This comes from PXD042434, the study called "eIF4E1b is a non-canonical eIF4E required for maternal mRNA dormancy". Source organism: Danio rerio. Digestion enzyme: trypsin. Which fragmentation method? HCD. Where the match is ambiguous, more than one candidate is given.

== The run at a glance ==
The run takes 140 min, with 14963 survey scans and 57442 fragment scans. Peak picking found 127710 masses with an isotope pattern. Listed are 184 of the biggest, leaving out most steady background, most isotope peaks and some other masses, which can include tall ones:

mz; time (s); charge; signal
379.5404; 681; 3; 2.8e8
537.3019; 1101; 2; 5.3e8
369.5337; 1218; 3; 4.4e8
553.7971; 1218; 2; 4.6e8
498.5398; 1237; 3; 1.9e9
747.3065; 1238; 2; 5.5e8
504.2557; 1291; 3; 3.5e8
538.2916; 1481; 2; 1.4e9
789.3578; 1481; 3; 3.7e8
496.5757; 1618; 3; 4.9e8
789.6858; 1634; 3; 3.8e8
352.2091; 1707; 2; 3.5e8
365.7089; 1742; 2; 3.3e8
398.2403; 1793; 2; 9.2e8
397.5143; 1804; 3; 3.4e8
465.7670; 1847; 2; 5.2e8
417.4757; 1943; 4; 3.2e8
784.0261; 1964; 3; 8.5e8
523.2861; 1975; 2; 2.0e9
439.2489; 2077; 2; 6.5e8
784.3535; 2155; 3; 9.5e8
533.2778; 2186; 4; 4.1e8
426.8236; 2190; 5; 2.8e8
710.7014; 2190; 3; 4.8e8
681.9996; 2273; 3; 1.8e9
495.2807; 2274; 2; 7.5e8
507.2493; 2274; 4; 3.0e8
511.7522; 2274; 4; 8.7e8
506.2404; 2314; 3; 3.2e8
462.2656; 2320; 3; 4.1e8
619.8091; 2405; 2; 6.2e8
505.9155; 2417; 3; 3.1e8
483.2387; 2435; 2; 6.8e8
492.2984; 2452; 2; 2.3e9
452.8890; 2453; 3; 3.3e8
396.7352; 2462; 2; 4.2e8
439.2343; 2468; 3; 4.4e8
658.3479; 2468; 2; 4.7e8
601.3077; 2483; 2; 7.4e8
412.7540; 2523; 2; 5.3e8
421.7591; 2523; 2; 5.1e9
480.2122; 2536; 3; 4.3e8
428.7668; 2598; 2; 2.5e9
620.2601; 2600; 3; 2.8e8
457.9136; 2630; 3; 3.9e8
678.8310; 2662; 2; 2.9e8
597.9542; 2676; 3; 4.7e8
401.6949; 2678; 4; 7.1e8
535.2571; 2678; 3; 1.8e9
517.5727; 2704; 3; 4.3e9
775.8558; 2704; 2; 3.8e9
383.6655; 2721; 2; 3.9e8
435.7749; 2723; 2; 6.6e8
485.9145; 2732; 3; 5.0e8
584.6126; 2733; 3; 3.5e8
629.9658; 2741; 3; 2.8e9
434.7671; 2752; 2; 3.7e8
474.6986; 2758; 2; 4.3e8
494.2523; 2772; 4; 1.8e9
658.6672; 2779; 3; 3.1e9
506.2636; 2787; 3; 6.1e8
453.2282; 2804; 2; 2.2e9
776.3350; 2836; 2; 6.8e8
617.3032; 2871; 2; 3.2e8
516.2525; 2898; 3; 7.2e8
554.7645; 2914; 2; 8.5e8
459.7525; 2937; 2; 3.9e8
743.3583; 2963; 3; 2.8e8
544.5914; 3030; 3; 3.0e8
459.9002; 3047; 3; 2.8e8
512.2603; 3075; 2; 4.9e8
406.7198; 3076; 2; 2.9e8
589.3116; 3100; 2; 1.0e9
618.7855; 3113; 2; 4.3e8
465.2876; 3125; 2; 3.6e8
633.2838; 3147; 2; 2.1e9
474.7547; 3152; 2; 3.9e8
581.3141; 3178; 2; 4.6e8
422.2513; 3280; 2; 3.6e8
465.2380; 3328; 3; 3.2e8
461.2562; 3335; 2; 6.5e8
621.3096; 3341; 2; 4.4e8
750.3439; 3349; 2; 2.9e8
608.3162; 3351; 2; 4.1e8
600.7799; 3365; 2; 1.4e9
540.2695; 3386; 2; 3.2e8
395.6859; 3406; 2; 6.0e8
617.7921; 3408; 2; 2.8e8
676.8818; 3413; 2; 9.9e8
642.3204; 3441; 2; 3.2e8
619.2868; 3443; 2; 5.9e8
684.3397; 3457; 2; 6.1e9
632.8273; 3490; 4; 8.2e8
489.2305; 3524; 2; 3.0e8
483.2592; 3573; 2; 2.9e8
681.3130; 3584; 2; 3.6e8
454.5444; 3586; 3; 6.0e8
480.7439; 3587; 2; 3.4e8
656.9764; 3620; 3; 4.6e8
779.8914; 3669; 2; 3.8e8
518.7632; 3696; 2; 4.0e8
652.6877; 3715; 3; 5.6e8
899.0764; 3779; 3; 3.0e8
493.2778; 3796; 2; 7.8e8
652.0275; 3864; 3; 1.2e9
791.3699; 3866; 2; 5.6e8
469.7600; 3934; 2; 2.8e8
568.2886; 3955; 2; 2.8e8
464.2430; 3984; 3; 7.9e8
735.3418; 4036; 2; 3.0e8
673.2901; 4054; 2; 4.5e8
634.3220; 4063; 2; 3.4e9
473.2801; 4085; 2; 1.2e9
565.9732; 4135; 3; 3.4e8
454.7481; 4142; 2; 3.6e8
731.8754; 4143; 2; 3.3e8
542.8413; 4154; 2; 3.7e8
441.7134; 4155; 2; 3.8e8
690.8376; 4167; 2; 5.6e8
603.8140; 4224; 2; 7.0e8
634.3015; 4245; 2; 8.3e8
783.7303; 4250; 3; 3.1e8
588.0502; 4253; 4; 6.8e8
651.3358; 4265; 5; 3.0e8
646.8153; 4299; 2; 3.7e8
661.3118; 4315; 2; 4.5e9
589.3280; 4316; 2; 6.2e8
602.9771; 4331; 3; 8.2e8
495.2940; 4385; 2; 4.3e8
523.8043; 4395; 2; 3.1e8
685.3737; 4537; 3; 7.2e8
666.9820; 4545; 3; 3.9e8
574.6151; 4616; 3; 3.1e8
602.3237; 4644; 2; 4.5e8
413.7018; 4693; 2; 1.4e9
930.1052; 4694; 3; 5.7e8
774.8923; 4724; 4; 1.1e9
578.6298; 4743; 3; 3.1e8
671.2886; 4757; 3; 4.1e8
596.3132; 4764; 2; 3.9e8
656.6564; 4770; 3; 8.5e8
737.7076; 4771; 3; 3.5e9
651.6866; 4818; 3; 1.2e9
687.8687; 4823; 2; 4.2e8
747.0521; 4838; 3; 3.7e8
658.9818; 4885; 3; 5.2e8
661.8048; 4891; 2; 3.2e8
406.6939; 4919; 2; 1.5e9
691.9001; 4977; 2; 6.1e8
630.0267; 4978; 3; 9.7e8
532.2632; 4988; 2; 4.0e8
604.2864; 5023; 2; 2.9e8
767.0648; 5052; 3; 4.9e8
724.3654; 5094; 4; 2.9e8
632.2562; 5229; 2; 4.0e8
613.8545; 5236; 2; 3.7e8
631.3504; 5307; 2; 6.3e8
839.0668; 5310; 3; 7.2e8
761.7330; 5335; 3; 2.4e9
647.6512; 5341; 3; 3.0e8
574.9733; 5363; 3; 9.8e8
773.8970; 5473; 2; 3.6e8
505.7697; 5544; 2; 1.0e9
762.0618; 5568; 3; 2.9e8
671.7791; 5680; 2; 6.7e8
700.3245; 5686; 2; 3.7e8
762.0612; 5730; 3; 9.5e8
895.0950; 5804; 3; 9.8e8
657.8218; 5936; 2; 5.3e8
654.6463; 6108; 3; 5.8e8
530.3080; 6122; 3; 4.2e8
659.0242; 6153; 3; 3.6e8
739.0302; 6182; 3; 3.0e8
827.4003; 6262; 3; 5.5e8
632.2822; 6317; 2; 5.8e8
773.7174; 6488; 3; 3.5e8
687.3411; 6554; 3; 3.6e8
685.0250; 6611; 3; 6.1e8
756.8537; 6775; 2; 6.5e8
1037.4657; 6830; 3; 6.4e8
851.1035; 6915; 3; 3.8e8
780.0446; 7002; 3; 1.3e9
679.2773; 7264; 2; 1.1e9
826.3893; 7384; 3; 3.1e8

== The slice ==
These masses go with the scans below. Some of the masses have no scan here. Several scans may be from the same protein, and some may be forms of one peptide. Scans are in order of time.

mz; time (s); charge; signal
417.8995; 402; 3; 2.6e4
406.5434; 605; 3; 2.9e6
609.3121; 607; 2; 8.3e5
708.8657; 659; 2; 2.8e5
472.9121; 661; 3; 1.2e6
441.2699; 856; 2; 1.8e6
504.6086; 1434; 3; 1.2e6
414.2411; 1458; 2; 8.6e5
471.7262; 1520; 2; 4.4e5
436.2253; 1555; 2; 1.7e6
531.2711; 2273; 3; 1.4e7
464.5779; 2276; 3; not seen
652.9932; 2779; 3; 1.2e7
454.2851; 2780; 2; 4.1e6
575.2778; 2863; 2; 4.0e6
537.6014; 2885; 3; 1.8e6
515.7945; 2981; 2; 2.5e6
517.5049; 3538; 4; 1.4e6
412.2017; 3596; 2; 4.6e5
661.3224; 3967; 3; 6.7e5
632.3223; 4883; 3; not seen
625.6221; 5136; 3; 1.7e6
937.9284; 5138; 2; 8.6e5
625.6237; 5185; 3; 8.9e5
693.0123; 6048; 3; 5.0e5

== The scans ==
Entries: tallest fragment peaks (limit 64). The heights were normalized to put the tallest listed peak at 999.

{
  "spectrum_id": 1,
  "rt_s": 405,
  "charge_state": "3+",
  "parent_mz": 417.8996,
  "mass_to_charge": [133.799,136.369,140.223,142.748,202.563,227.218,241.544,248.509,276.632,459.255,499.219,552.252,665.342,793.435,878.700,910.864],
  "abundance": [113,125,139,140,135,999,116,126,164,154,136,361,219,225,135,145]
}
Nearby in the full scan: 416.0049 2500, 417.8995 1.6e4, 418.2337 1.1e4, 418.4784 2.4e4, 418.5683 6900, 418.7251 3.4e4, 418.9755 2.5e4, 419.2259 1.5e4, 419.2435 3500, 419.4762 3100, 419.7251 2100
Top hit: REEHLKPSQK (confidence 0.80)
Source protein: Lysophospholipid acyltransferase 2 (mboat2a, F6NQA9), if the peptide is right
Fragment matches:
y4+: 459.255
b4+: 552.252
b4++: 276.632
b5+: 665.342
b6+: 793.435

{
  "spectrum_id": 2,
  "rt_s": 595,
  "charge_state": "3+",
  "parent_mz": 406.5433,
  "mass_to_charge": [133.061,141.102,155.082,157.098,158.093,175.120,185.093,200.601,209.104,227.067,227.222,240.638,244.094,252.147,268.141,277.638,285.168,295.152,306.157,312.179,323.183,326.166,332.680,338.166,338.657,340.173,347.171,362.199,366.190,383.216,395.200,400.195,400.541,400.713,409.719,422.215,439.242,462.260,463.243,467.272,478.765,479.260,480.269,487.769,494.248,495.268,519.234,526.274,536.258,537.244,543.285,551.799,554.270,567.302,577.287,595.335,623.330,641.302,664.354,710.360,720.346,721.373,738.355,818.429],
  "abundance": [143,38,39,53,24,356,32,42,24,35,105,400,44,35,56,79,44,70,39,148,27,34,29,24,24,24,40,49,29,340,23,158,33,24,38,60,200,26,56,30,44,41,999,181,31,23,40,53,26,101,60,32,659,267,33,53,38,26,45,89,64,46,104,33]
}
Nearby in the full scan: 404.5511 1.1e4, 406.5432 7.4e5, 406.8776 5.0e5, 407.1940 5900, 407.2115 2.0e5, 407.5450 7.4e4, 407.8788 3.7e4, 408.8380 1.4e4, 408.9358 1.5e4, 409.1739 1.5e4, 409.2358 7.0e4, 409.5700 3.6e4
Top hit: DQRPGPSPAHR (confidence 0.99)
Source protein: GTPase activating protein (SH3 domain) binding protein 1 (g3bp1, Q7ZVG3)
Fragment matches:
y1+: 175.120
y2+: 312.179
y3+: 383.216
y4+: 480.269
y4++: 240.638
y5+: 567.302
y6+: 664.354
y6++: 332.680
y7+: 721.373
y8+: 818.429
y8++: 409.719
y9++: 487.769
y10++: 551.799
b2+: 244.094
b3+: 400.195
b3++: 200.601
b5+: 554.270
b5++: 277.638
b6++: 326.166
b7+: 738.355
y1-NH3+: 158.093
y2-NH3+: 295.152
y3-NH3+: 366.190
y4-H2O+: 462.260
y4-NH3+: 463.243
y8-H2O++: 400.713
y9-H2O++: 478.765
y9-NH3++: 479.260
y10-NH3++: 543.285
b2-NH3+: 227.067
b5-H2O+: 536.258
b5-NH3+: 537.244
b7-H2O+: 720.346
a5+: 526.274
a7+: 710.360
precursor-H2O+++: 400.541
PG internal: 155.082
PS-CO internal: 157.098
PS internal: 185.093
AH internal: 209.104
QR internal: 285.168
PAH internal: 306.157
QRPG internal: 439.242

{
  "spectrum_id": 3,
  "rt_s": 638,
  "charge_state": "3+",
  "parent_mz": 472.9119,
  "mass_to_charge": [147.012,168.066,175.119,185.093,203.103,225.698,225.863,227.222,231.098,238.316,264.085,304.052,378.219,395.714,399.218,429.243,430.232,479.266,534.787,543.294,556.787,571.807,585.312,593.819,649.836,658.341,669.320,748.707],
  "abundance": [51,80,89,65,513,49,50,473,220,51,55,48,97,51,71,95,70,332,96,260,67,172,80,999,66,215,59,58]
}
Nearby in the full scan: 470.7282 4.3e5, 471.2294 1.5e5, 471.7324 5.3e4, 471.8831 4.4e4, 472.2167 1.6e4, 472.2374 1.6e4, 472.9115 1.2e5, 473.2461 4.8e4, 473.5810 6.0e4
Top hit: TETQTTAQRPQR (confidence 0.95)
Source protein: GTPase activating protein (SH3 domain) binding protein 1 (g3bp1, Q7ZVG3)
Fragment matches:
y1+: 175.119
y6++: 378.219
y8++: 479.266
y9++: 543.294
y10++: 593.819
y11++: 658.341
b2+: 231.098
y9-NH3++: 534.787
y10-NH3++: 585.312
a2+: 203.103

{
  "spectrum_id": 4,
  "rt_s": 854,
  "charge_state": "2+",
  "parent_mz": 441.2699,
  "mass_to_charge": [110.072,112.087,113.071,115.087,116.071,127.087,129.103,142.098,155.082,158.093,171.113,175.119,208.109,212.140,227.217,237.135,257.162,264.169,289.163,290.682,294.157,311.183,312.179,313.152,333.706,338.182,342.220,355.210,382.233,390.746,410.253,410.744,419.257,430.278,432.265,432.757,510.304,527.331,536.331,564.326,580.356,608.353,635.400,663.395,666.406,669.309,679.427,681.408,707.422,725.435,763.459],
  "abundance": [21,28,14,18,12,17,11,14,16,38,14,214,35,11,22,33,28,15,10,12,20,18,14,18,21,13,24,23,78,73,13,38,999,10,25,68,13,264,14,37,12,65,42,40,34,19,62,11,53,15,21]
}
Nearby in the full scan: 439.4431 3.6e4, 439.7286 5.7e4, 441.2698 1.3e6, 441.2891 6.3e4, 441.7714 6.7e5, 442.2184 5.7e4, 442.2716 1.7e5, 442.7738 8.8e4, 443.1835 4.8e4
Top hit: TPRPGVVR (confidence 0.99)
Source protein: GTPase activating protein (SH3 domain) binding protein 1 (g3bp1, Q7ZVG3)
Fragment matches:
y1+: 175.119
y4+: 430.278
y5+: 527.331
y5++: 264.169
y6++: 342.220
y7++: 390.746
b3+: 355.210
b6+: 608.353
b7+: 707.422
y1-NH3+: 158.093
y2-NH3+: 257.162
y5-NH3+: 510.304
y6-NH3+: 666.406
y6-NH3++: 333.706
y7-NH3+: 763.459
y7-NH3++: 382.233
b3-NH3+: 338.182
a2+: 171.113
a6+: 580.356
a7+: 679.427
precursor-H2O++: 432.265
precursor-NH3++: 432.757
RPG internal: 311.183
RPGV internal: 410.253
immonium R-NH3: 112.087

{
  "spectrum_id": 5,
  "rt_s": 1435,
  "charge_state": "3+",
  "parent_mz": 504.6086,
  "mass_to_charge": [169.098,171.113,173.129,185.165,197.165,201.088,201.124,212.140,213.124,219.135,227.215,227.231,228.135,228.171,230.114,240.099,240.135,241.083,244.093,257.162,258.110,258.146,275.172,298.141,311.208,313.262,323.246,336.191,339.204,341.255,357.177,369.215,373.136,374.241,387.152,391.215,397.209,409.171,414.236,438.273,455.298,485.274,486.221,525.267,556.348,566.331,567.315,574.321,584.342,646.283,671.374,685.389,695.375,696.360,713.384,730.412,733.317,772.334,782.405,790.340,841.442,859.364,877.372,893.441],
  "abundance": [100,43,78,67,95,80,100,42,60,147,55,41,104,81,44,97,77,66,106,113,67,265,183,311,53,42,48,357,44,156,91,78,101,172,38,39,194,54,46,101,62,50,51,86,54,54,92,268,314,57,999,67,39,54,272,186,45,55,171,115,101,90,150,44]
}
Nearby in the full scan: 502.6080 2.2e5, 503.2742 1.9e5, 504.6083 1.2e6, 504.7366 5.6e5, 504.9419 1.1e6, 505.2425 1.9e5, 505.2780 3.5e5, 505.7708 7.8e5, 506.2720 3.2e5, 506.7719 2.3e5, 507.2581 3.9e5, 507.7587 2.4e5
Top hit: KVINEEQPAEVQK (confidence 0.99)
Source protein: GDT1 family protein (tmem165, Q8JJ62)
Fragment matches:
y2+: 275.172
y3+: 374.241
y5+: 574.321
y6+: 671.374
y6++: 336.191
b2+: 228.171
b3+: 341.255
b4+: 455.298
b5+: 584.342
b6+: 713.384
b7+: 841.442
y2-H2O+: 257.162
y2-NH3+: 258.146
y4-H2O+: 485.274
y7-NH3+: 782.405
y7-H2O++: 391.215
b3-H2O+: 323.246
b4-NH3+: 438.273
b5-H2O+: 566.331
b5-NH3+: 567.315
b6-H2O+: 695.375
b6-NH3+: 696.360
a3+: 313.262
a5+: 556.348
a6+: 685.389
PA internal: 169.098
AE internal: 201.088
IN internal: 228.135
EQ-CO internal: 230.114
EQ-H2O internal: 240.099
NE internal: 244.093
EQ internal: 258.110
PAE internal: 298.141
INE internal: 357.177
NEE internal: 373.136
EEQ internal: 387.152
PAEV internal: 397.209
INEE internal: 486.221
PAEVQ internal: 525.267

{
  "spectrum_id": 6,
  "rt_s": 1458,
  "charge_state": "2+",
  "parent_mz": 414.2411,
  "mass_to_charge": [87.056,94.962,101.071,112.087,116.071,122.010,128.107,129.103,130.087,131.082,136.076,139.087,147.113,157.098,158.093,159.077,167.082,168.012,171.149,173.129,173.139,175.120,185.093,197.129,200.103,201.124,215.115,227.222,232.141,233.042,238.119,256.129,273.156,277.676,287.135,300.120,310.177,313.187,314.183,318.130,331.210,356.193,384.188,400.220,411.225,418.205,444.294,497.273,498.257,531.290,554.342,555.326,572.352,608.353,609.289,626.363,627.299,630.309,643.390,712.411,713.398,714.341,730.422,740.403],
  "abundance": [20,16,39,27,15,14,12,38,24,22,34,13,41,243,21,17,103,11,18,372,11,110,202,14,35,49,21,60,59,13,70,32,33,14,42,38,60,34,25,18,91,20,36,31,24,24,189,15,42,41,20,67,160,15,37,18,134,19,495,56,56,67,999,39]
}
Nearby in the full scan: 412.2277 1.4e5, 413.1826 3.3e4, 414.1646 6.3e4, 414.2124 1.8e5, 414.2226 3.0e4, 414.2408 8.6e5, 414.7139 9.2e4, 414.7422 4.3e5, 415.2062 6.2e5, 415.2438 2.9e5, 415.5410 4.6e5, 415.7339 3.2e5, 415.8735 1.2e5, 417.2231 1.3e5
Top hit: PSAQLVGR (confidence 0.99)
Source protein: GTPase activating protein (SH3 domain) binding protein 1 (g3bp1, Q7ZVG3)
Fragment matches:
y1+: 175.120
y2+: 232.141
y3+: 331.210
y4+: 444.294
y5+: 572.352
y6+: 643.390
y7+: 730.422
b2+: 185.093
b3+: 256.129
b4+: 384.188
b5+: 497.273
y1-NH3+: 158.093
y2-NH3+: 215.115
y3-NH3+: 314.183
y5-NH3+: 555.326
y6-NH3+: 626.363
y7-H2O+: 712.411
y7-NH3+: 713.398
b2-H2O+: 167.082
b3-H2O+: 238.119
a2+: 157.098
a4+: 356.193
SA-CO internal: 131.082
SA internal: 159.077
AQ internal: 200.103
SAQ internal: 287.135
AQL internal: 313.187
SAQL internal: 400.220
immonium Q: 101.071
immonium R-NH3: 112.087

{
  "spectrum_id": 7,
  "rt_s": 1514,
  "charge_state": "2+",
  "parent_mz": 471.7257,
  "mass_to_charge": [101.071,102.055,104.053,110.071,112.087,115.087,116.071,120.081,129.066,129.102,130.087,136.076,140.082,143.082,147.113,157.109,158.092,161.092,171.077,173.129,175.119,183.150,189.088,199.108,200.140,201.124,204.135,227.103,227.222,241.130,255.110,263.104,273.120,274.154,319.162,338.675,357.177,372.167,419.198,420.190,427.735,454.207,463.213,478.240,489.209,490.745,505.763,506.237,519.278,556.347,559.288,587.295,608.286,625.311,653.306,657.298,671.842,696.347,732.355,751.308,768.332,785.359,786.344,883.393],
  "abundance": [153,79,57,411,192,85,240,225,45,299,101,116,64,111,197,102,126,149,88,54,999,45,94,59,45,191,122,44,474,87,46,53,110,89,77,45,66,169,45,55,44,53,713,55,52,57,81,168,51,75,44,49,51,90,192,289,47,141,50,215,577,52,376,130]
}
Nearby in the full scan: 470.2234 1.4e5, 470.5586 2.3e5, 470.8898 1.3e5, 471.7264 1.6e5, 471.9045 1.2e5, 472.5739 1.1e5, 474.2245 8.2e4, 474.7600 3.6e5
Top hit: REGYFDR (confidence 0.90)
Source protein: Adducin 3 (gamma) a (add3a, A0A2R8Q5P5)
Fragment matches:
y1+: 175.119
y5+: 657.298
y6+: 786.344
b4+: 506.237
b5+: 653.306
b6+: 768.332
y1-H2O+: 157.109
y1-NH3+: 158.092
y2-NH3+: 273.120
y3-NH3+: 420.190
b4-NH3+: 489.209
b6-NH3+: 751.308
a4+: 478.240
a5+: 625.311
precursor-NH3++: 463.213
FD internal: 263.104
immonium E: 102.055
immonium R-NH3: 112.087
immonium F: 120.081
immonium Y: 136.076

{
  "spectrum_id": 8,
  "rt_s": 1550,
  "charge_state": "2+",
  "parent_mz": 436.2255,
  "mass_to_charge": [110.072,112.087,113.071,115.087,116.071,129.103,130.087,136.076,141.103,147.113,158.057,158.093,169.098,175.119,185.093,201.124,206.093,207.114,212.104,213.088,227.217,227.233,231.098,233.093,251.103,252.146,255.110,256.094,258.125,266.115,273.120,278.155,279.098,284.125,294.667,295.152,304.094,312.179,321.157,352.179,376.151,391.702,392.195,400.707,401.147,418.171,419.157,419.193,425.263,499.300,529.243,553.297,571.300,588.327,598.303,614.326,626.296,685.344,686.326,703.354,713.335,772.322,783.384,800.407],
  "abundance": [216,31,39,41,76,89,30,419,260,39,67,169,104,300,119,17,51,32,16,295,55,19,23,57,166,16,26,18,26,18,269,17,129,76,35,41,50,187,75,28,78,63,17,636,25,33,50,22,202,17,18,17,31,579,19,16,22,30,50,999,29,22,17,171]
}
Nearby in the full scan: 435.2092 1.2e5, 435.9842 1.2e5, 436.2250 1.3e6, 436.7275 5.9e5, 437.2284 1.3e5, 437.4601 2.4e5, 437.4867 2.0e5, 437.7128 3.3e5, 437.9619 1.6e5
Top hit: APDYLHR (confidence 0.99)
Source protein: GTPase activating protein (SH3 domain) binding protein 1 (g3bp1, Q7ZVG3)
Fragment matches:
y1+: 175.119
y2+: 312.179
y3+: 425.263
y4+: 588.327
y4++: 294.667
y5+: 703.354
y5++: 352.179
y6+: 800.407
y6++: 400.707
b2+: 169.098
b3+: 284.125
y1-NH3+: 158.093
y2-NH3+: 295.152
y4-NH3+: 571.300
y5-H2O+: 685.344
y5-NH3+: 686.326
y6-NH3+: 783.384
y6-H2O++: 391.702
y6-NH3++: 392.195
b3-H2O+: 266.115
a2+: 141.103
PD-CO internal: 185.093
PD internal: 213.088
DY-CO internal: 251.103
DY internal: 279.098
PDY internal: 376.151
DYLH internal: 529.243
PDYLH internal: 626.296
immonium H: 110.072
immonium R-NH3: 112.087
immonium Y: 136.076

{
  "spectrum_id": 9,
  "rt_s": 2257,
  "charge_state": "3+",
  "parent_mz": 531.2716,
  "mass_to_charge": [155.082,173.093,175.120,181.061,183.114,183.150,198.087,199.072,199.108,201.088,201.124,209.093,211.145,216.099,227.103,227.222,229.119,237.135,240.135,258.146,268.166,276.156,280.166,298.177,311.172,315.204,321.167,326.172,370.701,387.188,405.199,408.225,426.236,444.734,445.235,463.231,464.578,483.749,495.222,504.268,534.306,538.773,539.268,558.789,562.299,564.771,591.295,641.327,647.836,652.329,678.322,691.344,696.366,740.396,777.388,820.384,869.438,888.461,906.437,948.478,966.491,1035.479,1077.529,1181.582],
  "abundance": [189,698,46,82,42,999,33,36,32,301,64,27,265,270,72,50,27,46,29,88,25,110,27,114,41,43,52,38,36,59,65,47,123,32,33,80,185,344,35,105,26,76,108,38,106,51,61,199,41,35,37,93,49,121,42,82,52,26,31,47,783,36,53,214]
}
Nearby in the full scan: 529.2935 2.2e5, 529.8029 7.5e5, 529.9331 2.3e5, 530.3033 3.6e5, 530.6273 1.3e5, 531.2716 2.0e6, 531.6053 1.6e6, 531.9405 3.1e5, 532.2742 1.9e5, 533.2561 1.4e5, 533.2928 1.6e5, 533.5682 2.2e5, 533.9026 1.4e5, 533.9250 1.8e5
Top hit: AEPISQPEVHVEEK (confidence 0.99)
Source protein: GTPase activating protein (SH3 domain) binding protein 1 (g3bp1, Q7ZVG3)
Fragment matches:
y2+: 276.156
y3+: 405.199
y4+: 504.268
y5+: 641.327
y5++: 321.167
y6+: 740.396
y6++: 370.701
y7+: 869.438
y8+: 966.491
y8++: 483.749
y10+: 1181.582
y10++: 591.295
y11++: 647.836
y12++: 696.366
y12+++: 464.578
b2+: 201.088
y2-H2O+: 258.146
y3-H2O+: 387.188
y8-H2O+: 948.478
y9-NH3+: 1077.529
y9-H2O++: 538.773
y9-NH3++: 539.268
a2+: 173.093
IS-H2O internal: 183.114
PI-CO internal: 183.150
SQ-H2O internal: 198.087
EP-CO internal: 199.108
IS internal: 201.124
EP-H2O internal: 209.093
PI internal: 211.145
SQ internal: 216.099
EP internal: 227.103
EV internal: 229.119
VH internal: 237.135
PIS-H2O internal: 280.166
PIS internal: 298.177
PEV internal: 326.172
PISQ internal: 426.236
PEVH internal: 463.231
HVEE internal: 495.222
PEVHV internal: 562.299
PISQPE internal: 652.329
PEVHVE internal: 691.344

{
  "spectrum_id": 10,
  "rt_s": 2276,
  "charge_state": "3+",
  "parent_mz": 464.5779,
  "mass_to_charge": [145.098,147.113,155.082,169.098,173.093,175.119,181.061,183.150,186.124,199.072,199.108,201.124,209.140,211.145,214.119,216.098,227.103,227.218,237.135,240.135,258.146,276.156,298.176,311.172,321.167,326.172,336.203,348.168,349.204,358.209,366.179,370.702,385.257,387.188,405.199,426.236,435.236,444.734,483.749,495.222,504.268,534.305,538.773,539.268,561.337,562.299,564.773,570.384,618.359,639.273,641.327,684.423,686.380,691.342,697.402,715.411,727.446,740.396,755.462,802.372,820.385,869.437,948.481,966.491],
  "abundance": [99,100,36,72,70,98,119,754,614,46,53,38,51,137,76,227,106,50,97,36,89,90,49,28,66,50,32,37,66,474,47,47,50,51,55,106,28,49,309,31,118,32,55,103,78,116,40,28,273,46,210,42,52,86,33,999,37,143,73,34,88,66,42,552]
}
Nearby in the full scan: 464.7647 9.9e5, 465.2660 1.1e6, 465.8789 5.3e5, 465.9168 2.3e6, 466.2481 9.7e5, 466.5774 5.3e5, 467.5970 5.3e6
Compared with scan 9, this peptide measures about 200.08 Da lighter. Recurring here: that scan's y4+, y5+, y5++, y6+, y6++, y7+, y8+ and y8++.
Top hit: PISQPEVHVEEK (confidence 0.99)
Source protein: GTPase activating protein (SH3 domain) binding protein 1 (g3bp1, Q7ZVG3)
Fragment matches:
y1+: 147.113
y2+: 276.156
y3+: 405.199
y4+: 504.268
y5+: 641.327
y5++: 321.167
y6+: 740.396
y6++: 370.702
y7+: 869.437
y8+: 966.491
y8++: 483.749
b2+: 211.145
b3+: 298.176
b4+: 426.236
b8++: 444.734
y2-H2O+: 258.146
y3-H2O+: 387.188
y8-H2O+: 948.481
y9-H2O++: 538.773
y9-NH3++: 539.268
a2+: 183.150
PE-CO internal: 199.108
IS internal: 201.124
VH-CO internal: 209.140
SQ internal: 216.098
PE internal: 227.103
VH internal: 237.135
PEV internal: 326.172
VHV internal: 336.203
EVH-H2O internal: 348.168
EVH internal: 366.179
HVEE internal: 495.222
PEVHV internal: 562.299
PEVHVE internal: 691.342

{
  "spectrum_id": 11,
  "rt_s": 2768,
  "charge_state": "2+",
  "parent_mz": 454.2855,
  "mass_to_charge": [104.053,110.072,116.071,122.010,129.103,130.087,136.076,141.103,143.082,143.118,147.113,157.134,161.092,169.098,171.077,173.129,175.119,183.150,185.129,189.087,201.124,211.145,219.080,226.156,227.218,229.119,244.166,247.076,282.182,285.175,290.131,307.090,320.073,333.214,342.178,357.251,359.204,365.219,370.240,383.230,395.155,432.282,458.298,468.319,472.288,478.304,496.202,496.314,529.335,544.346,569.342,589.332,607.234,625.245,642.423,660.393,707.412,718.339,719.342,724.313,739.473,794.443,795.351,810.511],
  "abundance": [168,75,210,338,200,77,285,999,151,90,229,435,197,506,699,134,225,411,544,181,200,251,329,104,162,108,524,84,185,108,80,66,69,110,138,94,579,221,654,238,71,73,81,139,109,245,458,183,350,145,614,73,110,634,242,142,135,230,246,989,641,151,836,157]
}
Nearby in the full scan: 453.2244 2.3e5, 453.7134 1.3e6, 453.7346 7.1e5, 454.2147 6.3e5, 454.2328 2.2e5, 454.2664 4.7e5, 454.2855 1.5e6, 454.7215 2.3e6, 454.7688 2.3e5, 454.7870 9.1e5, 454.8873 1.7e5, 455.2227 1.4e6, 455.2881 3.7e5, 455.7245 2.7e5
Top hit: PAPLATLPK (confidence 0.99)
Source protein: NADH dehydrogenase [ubiquinone] 1 beta subcomplex subunit 4 (ndufb4, Q6PBK0)
Fragment matches:
y1+: 147.113
y2+: 244.166
y3+: 357.251
y4+: 458.298
y5+: 529.335
y6+: 642.423
y7+: 739.473
y7++: 370.240
y8+: 810.511
b2+: 169.098
y1-H2O+: 129.103
y1-NH3+: 130.087
y2-H2O+: 226.156
a2+: 141.103
APL internal: 282.182
PLAT internal: 383.230
PLATL internal: 496.314

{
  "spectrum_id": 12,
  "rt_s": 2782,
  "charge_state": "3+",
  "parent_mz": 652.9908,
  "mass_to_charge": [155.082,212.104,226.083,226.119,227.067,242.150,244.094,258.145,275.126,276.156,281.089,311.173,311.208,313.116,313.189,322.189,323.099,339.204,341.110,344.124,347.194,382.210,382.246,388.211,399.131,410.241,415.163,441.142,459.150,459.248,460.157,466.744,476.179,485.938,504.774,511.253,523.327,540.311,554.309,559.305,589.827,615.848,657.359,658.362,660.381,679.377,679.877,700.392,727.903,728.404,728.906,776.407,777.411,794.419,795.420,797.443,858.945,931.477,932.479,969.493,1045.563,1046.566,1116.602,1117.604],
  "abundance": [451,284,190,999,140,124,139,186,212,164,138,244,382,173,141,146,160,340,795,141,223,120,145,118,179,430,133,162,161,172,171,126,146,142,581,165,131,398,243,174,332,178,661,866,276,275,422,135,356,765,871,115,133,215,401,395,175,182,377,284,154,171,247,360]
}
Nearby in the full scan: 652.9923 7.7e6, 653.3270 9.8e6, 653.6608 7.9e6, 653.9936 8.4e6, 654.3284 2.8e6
Top hit: no confident match

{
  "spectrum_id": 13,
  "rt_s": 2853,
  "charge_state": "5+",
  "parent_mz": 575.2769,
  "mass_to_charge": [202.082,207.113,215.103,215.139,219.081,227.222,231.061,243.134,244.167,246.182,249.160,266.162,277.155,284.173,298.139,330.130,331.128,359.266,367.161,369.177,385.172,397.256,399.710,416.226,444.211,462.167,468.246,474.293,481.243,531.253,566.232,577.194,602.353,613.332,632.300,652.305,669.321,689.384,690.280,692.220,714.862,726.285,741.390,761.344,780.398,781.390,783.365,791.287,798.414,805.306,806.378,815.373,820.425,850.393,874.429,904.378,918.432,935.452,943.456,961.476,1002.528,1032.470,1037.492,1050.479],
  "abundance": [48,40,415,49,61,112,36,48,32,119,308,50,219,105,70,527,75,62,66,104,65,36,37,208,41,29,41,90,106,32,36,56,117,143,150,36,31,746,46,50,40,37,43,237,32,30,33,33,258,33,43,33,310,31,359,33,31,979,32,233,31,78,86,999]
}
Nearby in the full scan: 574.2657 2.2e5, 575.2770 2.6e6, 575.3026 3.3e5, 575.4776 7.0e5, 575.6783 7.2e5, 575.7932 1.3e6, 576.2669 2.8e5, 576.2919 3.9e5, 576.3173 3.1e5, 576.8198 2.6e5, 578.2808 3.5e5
Top hit: NSSYVHGGLDNN[Deamidated]GKPAEAVYGQSEIHK (confidence 0.70) or NSSYVHGGLDN[Deamidated]NGKPAEAVYGQSEIHK (confidence 0.15)
Source protein: GTPase activating protein (SH3 domain) binding protein 1 (g3bp1, Q7ZVG3)
Fragment matches, assuming the first:
y2+: 284.173
y3+: 397.256
y5+: 613.332
y6+: 741.390
y7+: 798.414
y7++: 399.710
y8+: 961.476
y8++: 481.243
y13++: 714.862
b2+: 202.082
y2-H2O+: 266.162
y7-H2O+: 780.398
y7-NH3+: 781.390

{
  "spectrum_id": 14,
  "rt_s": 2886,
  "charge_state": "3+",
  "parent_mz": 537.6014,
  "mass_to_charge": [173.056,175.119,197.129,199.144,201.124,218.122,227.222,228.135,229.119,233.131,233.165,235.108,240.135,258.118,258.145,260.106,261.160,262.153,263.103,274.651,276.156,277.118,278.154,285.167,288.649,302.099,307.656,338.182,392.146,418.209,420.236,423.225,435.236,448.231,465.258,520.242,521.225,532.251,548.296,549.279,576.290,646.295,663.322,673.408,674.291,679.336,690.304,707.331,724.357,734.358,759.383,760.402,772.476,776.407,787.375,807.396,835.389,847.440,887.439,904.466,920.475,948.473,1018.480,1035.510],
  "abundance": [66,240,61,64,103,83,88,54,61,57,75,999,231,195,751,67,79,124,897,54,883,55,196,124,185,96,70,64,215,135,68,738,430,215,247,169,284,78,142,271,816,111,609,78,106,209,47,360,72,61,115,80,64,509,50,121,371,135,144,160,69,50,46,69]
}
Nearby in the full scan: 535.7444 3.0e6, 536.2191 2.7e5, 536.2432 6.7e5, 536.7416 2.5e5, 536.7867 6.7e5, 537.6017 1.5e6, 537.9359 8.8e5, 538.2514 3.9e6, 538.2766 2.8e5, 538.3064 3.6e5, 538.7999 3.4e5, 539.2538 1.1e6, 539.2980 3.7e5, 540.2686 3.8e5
Top hit: RQYQMQLNNPYR (confidence 0.99)
Source protein: NADH dehydrogenase [ubiquinone] 1 beta subcomplex subunit 4 (ndufb4, Q6PBK0)
Fragment matches:
y1+: 175.119
y2+: 338.182
y3+: 435.236
y3++: 218.122
y4+: 549.279
y5+: 663.322
y6+: 776.407
y7+: 904.466
y8+: 1035.510
b2+: 285.167
b3+: 448.231
b4+: 576.290
b4++: 288.649
b5+: 707.331
b6+: 835.389
b7+: 948.473
y3-NH3+: 418.209
y4-NH3+: 532.251
y5-NH3+: 646.295
y6-NH3+: 759.383
y7-NH3+: 887.439
y8-NH3+: 1018.480
b5-NH3+: 690.304
a3+: 420.236
a4+: 548.296
a5+: 679.336
a6+: 807.396
a7+: 920.475

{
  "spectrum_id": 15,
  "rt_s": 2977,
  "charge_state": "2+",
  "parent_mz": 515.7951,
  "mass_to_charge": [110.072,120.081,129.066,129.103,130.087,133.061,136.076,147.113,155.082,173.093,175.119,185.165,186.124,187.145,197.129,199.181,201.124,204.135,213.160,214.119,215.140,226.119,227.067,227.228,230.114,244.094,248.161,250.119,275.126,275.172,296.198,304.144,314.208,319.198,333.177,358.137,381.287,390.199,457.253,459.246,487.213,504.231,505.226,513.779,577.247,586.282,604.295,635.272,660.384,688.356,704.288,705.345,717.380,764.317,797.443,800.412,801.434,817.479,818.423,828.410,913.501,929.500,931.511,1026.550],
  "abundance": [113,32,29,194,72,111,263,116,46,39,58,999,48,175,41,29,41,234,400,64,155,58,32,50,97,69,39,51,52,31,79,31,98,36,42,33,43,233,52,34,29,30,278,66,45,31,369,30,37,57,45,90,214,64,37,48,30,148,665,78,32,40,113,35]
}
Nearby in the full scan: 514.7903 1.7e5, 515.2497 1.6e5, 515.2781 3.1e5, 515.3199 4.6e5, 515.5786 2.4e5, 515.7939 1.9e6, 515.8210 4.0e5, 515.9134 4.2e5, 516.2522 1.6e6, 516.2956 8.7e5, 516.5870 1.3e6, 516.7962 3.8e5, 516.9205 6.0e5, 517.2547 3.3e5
Top hit: VLTLVDGEGK (confidence 0.99)
Source protein: Replication protein A 14 kDa subunit (rpa3, Q7ZUZ6)
Fragment matches:
y1+: 147.113
y2+: 204.135
y3+: 333.177
y4+: 390.199
y5+: 505.226
y6+: 604.295
y7+: 717.380
y8+: 818.423
y9+: 931.511
b2+: 213.160
b3+: 314.208
y1-H2O+: 129.103
y1-NH3+: 130.087
y2-H2O+: 186.124
y5-H2O+: 487.213
y6-H2O+: 586.282
y8-H2O+: 800.412
y9-H2O+: 913.501
y9-H2O++: 457.253
b3-H2O+: 296.198
a2+: 185.165
LT-CO internal: 187.145
LT-H2O internal: 197.129
LT internal: 215.140
GEG internal: 244.094

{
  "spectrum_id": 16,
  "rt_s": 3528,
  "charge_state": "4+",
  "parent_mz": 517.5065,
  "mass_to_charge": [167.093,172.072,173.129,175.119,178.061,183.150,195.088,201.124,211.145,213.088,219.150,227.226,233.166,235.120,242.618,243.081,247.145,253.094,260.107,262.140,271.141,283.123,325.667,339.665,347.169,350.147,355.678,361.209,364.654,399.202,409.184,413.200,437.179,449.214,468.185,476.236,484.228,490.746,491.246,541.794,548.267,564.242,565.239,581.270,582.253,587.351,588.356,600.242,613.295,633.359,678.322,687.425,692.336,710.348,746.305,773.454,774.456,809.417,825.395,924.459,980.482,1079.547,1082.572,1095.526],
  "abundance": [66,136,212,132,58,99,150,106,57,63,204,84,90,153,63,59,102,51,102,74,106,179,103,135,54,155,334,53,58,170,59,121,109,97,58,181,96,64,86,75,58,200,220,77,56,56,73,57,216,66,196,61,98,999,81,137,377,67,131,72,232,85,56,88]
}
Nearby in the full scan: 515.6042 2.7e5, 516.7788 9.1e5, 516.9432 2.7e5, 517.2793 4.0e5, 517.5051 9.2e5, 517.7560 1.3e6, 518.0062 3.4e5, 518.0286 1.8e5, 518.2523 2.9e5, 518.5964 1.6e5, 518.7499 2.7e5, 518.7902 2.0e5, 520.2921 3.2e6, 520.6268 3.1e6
Top hit: YPDSHQLFVGNVPHDVDK (confidence 0.99)
Source protein: GTPase activating protein (SH3 domain) binding protein 1 (g3bp1, Q7ZVG3)
Fragment matches:
y2+: 262.140
y3+: 361.209
y4+: 476.236
y5+: 613.295
y6+: 710.348
y6++: 355.678
y7+: 809.417
y9+: 980.482
y9++: 490.746
y10+: 1079.547
b5+: 600.242
b6++: 364.654
y6-H2O+: 692.336
y6-NH3++: 347.169
VGN internal: 271.141
PHD internal: 350.147
PDSH internal: 437.179
VPHD internal: 449.214
DSHQ internal: 468.185
PHDVD internal: 564.242
PDSHQ internal: 565.239
PDSHQL internal: 678.322

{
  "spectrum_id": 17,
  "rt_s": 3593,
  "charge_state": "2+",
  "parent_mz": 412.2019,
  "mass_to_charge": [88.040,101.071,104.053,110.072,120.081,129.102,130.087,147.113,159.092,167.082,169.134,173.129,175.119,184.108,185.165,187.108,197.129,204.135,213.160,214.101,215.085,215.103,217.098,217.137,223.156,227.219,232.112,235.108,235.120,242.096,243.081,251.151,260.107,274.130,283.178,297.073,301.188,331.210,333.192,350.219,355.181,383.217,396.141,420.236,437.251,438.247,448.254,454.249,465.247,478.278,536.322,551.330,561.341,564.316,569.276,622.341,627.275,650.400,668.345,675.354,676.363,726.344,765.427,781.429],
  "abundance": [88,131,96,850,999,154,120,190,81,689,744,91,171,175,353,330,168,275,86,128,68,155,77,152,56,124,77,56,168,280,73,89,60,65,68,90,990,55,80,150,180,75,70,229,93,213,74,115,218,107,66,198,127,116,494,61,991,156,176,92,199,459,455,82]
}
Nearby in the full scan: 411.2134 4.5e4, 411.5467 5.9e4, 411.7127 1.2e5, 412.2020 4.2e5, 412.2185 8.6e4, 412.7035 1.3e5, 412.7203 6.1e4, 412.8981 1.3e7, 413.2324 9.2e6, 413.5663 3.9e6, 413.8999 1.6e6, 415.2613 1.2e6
Top hit: PVC[+45.9877]FVGR (confidence 0.85)
Source protein: Replication protein A 14 kDa subunit (rpa3, Q7ZUZ6)
Fragment matches:
y1+: 175.119
y3+: 331.210
y4+: 478.278
y5+: 627.275
y6+: 726.344
b2+: 197.129
a2+: 169.134
VC[+45.9877]F internal: 396.141
immonium F: 120.081

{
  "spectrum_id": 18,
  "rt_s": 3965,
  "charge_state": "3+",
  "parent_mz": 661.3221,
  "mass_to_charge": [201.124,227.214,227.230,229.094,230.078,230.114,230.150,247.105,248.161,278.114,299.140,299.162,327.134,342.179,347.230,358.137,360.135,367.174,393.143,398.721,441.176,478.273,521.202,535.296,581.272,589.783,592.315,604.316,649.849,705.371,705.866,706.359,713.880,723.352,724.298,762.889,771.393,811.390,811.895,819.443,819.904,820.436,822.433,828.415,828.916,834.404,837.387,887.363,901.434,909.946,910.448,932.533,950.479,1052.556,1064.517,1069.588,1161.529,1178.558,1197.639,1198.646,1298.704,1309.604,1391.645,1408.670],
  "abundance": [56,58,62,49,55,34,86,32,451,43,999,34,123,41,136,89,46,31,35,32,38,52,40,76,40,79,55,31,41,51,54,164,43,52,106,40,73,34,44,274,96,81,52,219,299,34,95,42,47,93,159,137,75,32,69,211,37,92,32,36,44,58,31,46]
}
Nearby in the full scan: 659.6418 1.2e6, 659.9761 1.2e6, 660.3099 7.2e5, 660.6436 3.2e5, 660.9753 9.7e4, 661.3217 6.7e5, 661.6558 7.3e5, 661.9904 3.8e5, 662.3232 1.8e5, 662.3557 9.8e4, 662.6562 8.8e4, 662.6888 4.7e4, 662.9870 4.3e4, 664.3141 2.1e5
Top hit: YYNDQTQHILNNMVTK (confidence 0.99)
Source protein: Alpha-mannosidase 2x isoform X1 (man2a2, A0AC58IXE3)
Fragment matches:
y2+: 248.161
y3+: 347.230
y4+: 478.273
y5+: 592.315
y6+: 706.359
y7+: 819.443
y8+: 932.533
y9+: 1069.588
y9++: 535.296
y10+: 1197.639
y11+: 1298.704
y11++: 649.849
y12++: 713.880
y13++: 771.393
y14++: 828.415
y15++: 909.946
b2+: 327.134
b3+: 441.176
y2-H2O+: 230.150
y9-NH3+: 1052.556
y12-NH3++: 705.371
y14-NH3++: 819.904
y15-NH3++: 901.434
a2+: 299.140
VT internal: 201.124
NN internal: 229.094
ND internal: 230.078
QT internal: 230.114
YN internal: 278.114
LNN internal: 342.179
NDQ internal: 358.137
NNM internal: 360.135
TQH internal: 367.174
YND internal: 393.143
YNDQ internal: 521.202
y12-NH3++ iso1: 705.866
y14++ iso1: 828.916
y15++ iso1: 910.448
y10+ iso1: 1198.646

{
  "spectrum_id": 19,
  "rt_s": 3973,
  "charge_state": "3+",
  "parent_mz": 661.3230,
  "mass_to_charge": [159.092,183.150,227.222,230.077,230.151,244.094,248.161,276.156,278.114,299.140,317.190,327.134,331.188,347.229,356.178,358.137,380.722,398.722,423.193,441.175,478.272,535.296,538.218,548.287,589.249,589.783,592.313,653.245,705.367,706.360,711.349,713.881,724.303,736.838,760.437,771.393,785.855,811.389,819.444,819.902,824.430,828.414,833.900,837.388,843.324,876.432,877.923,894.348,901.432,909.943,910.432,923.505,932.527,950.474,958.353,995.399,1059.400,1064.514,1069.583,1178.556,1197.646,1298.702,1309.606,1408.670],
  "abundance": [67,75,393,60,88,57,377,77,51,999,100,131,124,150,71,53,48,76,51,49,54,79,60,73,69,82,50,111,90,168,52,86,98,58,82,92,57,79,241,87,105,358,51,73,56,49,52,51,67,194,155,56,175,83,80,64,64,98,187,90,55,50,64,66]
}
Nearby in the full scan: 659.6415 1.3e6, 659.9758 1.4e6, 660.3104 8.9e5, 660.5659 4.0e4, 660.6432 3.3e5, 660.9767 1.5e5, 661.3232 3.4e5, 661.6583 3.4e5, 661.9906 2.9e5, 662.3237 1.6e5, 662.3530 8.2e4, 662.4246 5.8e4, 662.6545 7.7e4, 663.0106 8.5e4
The same precursor as scan 18 and at about the same time. The peaks in common include scan 18's y9+, y9++, y10+, y11+, y12++, y13++, y14++ and y15++.
Top hit: YYNDQTQHILNNMVTK (confidence 0.99)
Source protein: Alpha-mannosidase 2x isoform X1 (man2a2, A0AC58IXE3)
Fragment matches:
y2+: 248.161
y3+: 347.229
y4+: 478.272
y5+: 592.313
y6+: 706.360
y7+: 819.444
y8+: 932.527
y9+: 1069.583
y9++: 535.296
y10+: 1197.646
y11+: 1298.702
y12++: 713.881
y13++: 771.393
y14++: 828.414
y15++: 909.943
b2+: 327.134
b3+: 441.175
y2-H2O+: 230.151
y12-NH3++: 705.367
y14-NH3++: 819.902
y15-NH3++: 901.432
a2+: 299.140
ND internal: 230.077
DQ internal: 244.094
YN internal: 278.114
NDQ internal: 358.137

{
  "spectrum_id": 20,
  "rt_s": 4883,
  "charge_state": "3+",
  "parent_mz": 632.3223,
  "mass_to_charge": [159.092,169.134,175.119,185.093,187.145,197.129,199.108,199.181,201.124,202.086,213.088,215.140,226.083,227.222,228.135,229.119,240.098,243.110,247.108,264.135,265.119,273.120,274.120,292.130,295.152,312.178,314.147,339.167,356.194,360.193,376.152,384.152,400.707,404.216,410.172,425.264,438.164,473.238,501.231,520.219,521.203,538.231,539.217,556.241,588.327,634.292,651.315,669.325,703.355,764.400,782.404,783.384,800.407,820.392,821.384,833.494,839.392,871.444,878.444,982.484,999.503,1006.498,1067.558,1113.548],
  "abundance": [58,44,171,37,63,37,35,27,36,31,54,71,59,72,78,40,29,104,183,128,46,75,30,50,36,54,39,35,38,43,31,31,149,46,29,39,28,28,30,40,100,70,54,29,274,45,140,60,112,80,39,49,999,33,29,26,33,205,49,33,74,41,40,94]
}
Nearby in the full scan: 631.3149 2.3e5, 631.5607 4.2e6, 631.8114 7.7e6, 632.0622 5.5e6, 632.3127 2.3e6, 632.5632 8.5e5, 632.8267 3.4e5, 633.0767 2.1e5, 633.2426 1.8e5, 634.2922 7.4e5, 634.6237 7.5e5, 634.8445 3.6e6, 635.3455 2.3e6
Relative to scan 8, this peptide measures about 1023.51 Da heavier. The peaks in common include that scan's y1+, y2+, y3+, y4+, y5+, y6+ and y6++.
Top hit: QYYTLLNQAPDYLHR (confidence 0.99)
Source protein: GTPase activating protein (SH3 domain) binding protein 1 (g3bp1, Q7ZVG3)
Fragment matches:
y1+: 175.119
y2+: 312.178
y3+: 425.264
y4+: 588.327
y5+: 703.355
y6+: 800.407
y6++: 400.707
y7+: 871.444
y8+: 999.503
y9+: 1113.548
b2+: 292.130
b4+: 556.241
b5+: 669.325
b6+: 782.404
y2-NH3+: 295.152
y6-NH3+: 783.384
y8-NH3+: 982.484
b2-H2O+: 274.120
b3-NH3+: 438.164
b4-H2O+: 538.231
b4-NH3+: 539.217
b5-H2O+: 651.315
b6-H2O+: 764.400
b7-H2O+: 878.444
b8-H2O+: 1006.498
a2+: 264.135
PD-CO internal: 185.093
TL-CO internal: 187.145
TL-H2O internal: 197.129
PD internal: 213.088
TL internal: 215.140
LN internal: 228.135
NQ internal: 243.110
YT-H2O internal: 247.108
YT internal: 265.119
NQA internal: 314.147
LNQ internal: 356.194
PDY internal: 376.152

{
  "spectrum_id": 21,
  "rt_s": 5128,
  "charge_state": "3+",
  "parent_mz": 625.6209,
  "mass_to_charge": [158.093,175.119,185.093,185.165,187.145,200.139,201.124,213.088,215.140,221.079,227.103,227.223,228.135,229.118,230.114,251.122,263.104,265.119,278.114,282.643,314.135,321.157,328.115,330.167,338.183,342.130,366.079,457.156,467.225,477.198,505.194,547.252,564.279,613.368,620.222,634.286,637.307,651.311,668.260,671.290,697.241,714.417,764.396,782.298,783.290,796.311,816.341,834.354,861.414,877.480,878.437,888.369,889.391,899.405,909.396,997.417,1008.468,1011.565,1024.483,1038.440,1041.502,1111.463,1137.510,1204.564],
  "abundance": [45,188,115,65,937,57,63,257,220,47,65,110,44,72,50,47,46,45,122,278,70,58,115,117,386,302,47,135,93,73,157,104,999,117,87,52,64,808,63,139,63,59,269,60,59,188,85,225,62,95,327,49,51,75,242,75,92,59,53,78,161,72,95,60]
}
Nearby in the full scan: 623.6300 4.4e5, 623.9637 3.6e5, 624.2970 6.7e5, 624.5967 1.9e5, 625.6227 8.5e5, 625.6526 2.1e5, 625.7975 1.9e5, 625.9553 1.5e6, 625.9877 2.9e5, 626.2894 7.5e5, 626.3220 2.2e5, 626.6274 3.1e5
Top hit: TLDPDEYYNLSPEYR (confidence 0.99)
Source protein: NADH dehydrogenase [ubiquinone] 1 beta subcomplex subunit 4 (ndufb4, Q6PBK0)
Fragment matches:
y1+: 175.119
y2+: 338.183
y3+: 467.225
y4+: 564.279
y4++: 282.643
y5+: 651.311
y6+: 764.396
y7+: 878.437
y8+: 1041.502
y9+: 1204.564
b2+: 215.140
b3+: 330.167
b6+: 671.290
b7+: 834.354
b8+: 997.417
b9+: 1111.463
y1-NH3+: 158.093
y2-NH3+: 321.157
y4-NH3+: 547.252
y5-NH3+: 634.286
y7-NH3+: 861.414
y8-NH3+: 1024.483
b7-H2O+: 816.341
a2+: 187.145
SP internal: 185.093
NL-CO internal: 200.139
LS internal: 201.124
DP internal: 213.088
PE internal: 227.103
NL internal: 228.135
LD internal: 229.118
YN internal: 278.114
SPE internal: 314.135
DPD internal: 328.115
PDE internal: 342.130
DPDE internal: 457.156
SPEY internal: 477.198
PDEY internal: 505.194
PDEYY internal: 668.260
PDEYYN internal: 782.298

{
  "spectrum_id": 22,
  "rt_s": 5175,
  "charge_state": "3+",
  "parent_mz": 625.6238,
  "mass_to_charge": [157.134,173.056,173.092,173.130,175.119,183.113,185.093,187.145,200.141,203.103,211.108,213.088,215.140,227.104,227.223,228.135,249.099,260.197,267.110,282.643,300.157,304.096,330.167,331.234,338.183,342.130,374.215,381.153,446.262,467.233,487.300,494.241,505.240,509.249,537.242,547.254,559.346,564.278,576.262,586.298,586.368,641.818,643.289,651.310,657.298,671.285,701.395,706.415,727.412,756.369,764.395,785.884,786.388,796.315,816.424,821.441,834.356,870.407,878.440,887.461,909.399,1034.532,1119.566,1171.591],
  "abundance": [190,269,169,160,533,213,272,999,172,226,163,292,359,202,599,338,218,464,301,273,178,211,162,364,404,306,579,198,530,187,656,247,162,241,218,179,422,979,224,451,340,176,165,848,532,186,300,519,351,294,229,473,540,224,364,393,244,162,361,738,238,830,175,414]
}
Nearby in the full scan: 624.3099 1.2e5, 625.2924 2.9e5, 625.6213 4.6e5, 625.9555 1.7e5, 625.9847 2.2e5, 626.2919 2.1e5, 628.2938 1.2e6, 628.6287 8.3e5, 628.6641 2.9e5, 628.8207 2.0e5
The same precursor as scan 21. Recurring here: that scan's b7+, y1+, y2+, y4+, y4++, y5+, y6+ and y7+.
Top hit: TLDPDEYYNLSPEYR (confidence 0.99)
Source protein: NADH dehydrogenase [ubiquinone] 1 beta subcomplex subunit 4 (ndufb4, Q6PBK0)
Fragment matches:
y1+: 175.119
y2+: 338.183
y4+: 564.278
y4++: 282.643
y5+: 651.310
y6+: 764.395
y7+: 878.440
b2+: 215.140
b3+: 330.167
b6+: 671.285
b7+: 834.356
y4-NH3+: 547.254
a2+: 187.145
PDE internal: 342.130

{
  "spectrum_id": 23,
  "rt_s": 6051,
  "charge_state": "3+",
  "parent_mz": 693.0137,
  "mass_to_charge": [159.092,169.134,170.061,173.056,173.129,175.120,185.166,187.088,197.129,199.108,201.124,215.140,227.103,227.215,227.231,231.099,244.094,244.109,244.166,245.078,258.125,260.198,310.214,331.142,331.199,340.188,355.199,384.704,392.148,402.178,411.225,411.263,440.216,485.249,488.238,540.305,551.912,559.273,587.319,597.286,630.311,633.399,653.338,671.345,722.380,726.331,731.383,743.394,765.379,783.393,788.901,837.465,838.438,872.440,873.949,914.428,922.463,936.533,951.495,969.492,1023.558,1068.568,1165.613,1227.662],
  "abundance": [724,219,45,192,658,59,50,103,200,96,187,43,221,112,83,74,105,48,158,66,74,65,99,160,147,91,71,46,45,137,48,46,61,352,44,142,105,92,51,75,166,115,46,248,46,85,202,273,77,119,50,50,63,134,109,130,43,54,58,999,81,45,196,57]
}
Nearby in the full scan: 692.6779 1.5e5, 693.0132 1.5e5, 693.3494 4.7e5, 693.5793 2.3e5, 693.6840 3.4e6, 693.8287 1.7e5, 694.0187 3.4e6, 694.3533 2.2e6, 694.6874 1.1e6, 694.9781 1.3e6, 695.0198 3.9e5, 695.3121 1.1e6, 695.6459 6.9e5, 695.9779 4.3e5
Top hit: SGWAVDPFGHSATMPYLLK (confidence 0.90)
Source protein: Alpha-mannosidase 2x isoform X1 (man2a2, A0AC58IXE3)
Fragment matches:
y2+: 260.198
y5+: 633.399
y8+: 936.533
y9+: 1023.558
y13++: 731.383
y14++: 788.901
y15++: 838.438
y16++: 873.949
b3+: 331.142
b4+: 402.178
y13-H2O++: 722.380
immonium W: 159.092
Further peaks fit a co-eluting peptide: DGAPVITEMPVPELAADEPK (3+), giving b2+ 173.056, b3+ 244.094, y2+ 244.166, b5+ 440.216, y4+ 488.238, y5+ 559.273, y6+ 630.311, y7+ 743.394, b8+ 783.393, y8+ 872.440, b9+ 914.428, y9+ 969.492, y10+ 1068.568, y11+ 1165.613

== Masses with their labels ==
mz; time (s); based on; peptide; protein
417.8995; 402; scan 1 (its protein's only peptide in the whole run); REEHLKPSQK (uncertain); mboat2a, if the peptide is right (rests on one peptide)
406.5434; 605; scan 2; DQRPGPSPAHR; g3bp1
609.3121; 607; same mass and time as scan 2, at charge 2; DQRPGPSPAHR; g3bp1
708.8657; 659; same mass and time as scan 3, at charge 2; TETQTTAQRPQR; g3bp1
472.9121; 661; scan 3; TETQTTAQRPQR; g3bp1
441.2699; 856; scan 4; TPRPGVVR; g3bp1
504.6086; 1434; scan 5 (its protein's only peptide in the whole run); KVINEEQPAEVQK; tmem165 (rests on one peptide)
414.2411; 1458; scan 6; PSAQLVGR; g3bp1
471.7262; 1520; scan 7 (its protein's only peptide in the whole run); REGYFDR; add3a (rests on one peptide)
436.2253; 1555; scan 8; APDYLHR; g3bp1
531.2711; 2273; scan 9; AEPISQPEVHVEEK; g3bp1
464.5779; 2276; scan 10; PISQPEVHVEEK; g3bp1
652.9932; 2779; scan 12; unlabelled; -
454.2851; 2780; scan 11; PAPLATLPK; ndufb4
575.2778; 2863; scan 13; NSSYVHGGLDNN[Deamidated]GKPAEAVYGQSEIHK (uncertain); g3bp1
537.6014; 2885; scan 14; RQYQMQLNNPYR; ndufb4
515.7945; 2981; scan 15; VLTLVDGEGK; rpa3
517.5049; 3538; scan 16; YPDSHQLFVGNVPHDVDK; g3bp1
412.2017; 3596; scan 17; PVC[+45.9877]FVGR; rpa3
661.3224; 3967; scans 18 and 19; YYNDQTQHILNNMVTK; man2a2
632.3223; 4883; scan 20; QYYTLLNQAPDYLHR; g3bp1
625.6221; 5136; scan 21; TLDPDEYYNLSPEYR; ndufb4
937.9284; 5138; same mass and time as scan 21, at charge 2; TLDPDEYYNLSPEYR; ndufb4
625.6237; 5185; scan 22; TLDPDEYYNLSPEYR; ndufb4
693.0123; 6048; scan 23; SGWAVDPFGHSATMPYLLK; man2a2

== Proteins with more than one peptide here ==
- Scans 2, 3, 4, 6, 8, 9, 10, 13, 16 and 20: 10 peptides of GTPase activating protein (SH3 domain) binding protein 1 (g3bp1, Q7ZVG3). These scans cover residues 6-13, 18-32, 37-63, 213-226, 289-300, 306-324 and 339-356 of its 477 residues.
- Scans 11, 14, 21 and 22: 3 peptides of NADH dehydrogenase [ubiquinone] 1 beta subcomplex subunit 4 (ndufb4, Q6PBK0). These scans cover residues 9-32 and 47-58 of its 130 residues.
- Scans 15 and 17: 2 peptides of Replication protein A 14 kDa subunit (rpa3, Q7ZUZ6). These scans cover residues 24-30 and 40-49 of its 121 residues.
- Scans 18, 19 and 23: 2 peptides of Alpha-mannosidase 2x isoform X1 (man2a2, A0AC58IXE3). These scans cover residues 187-202 and 284-302 of its 1177 residues.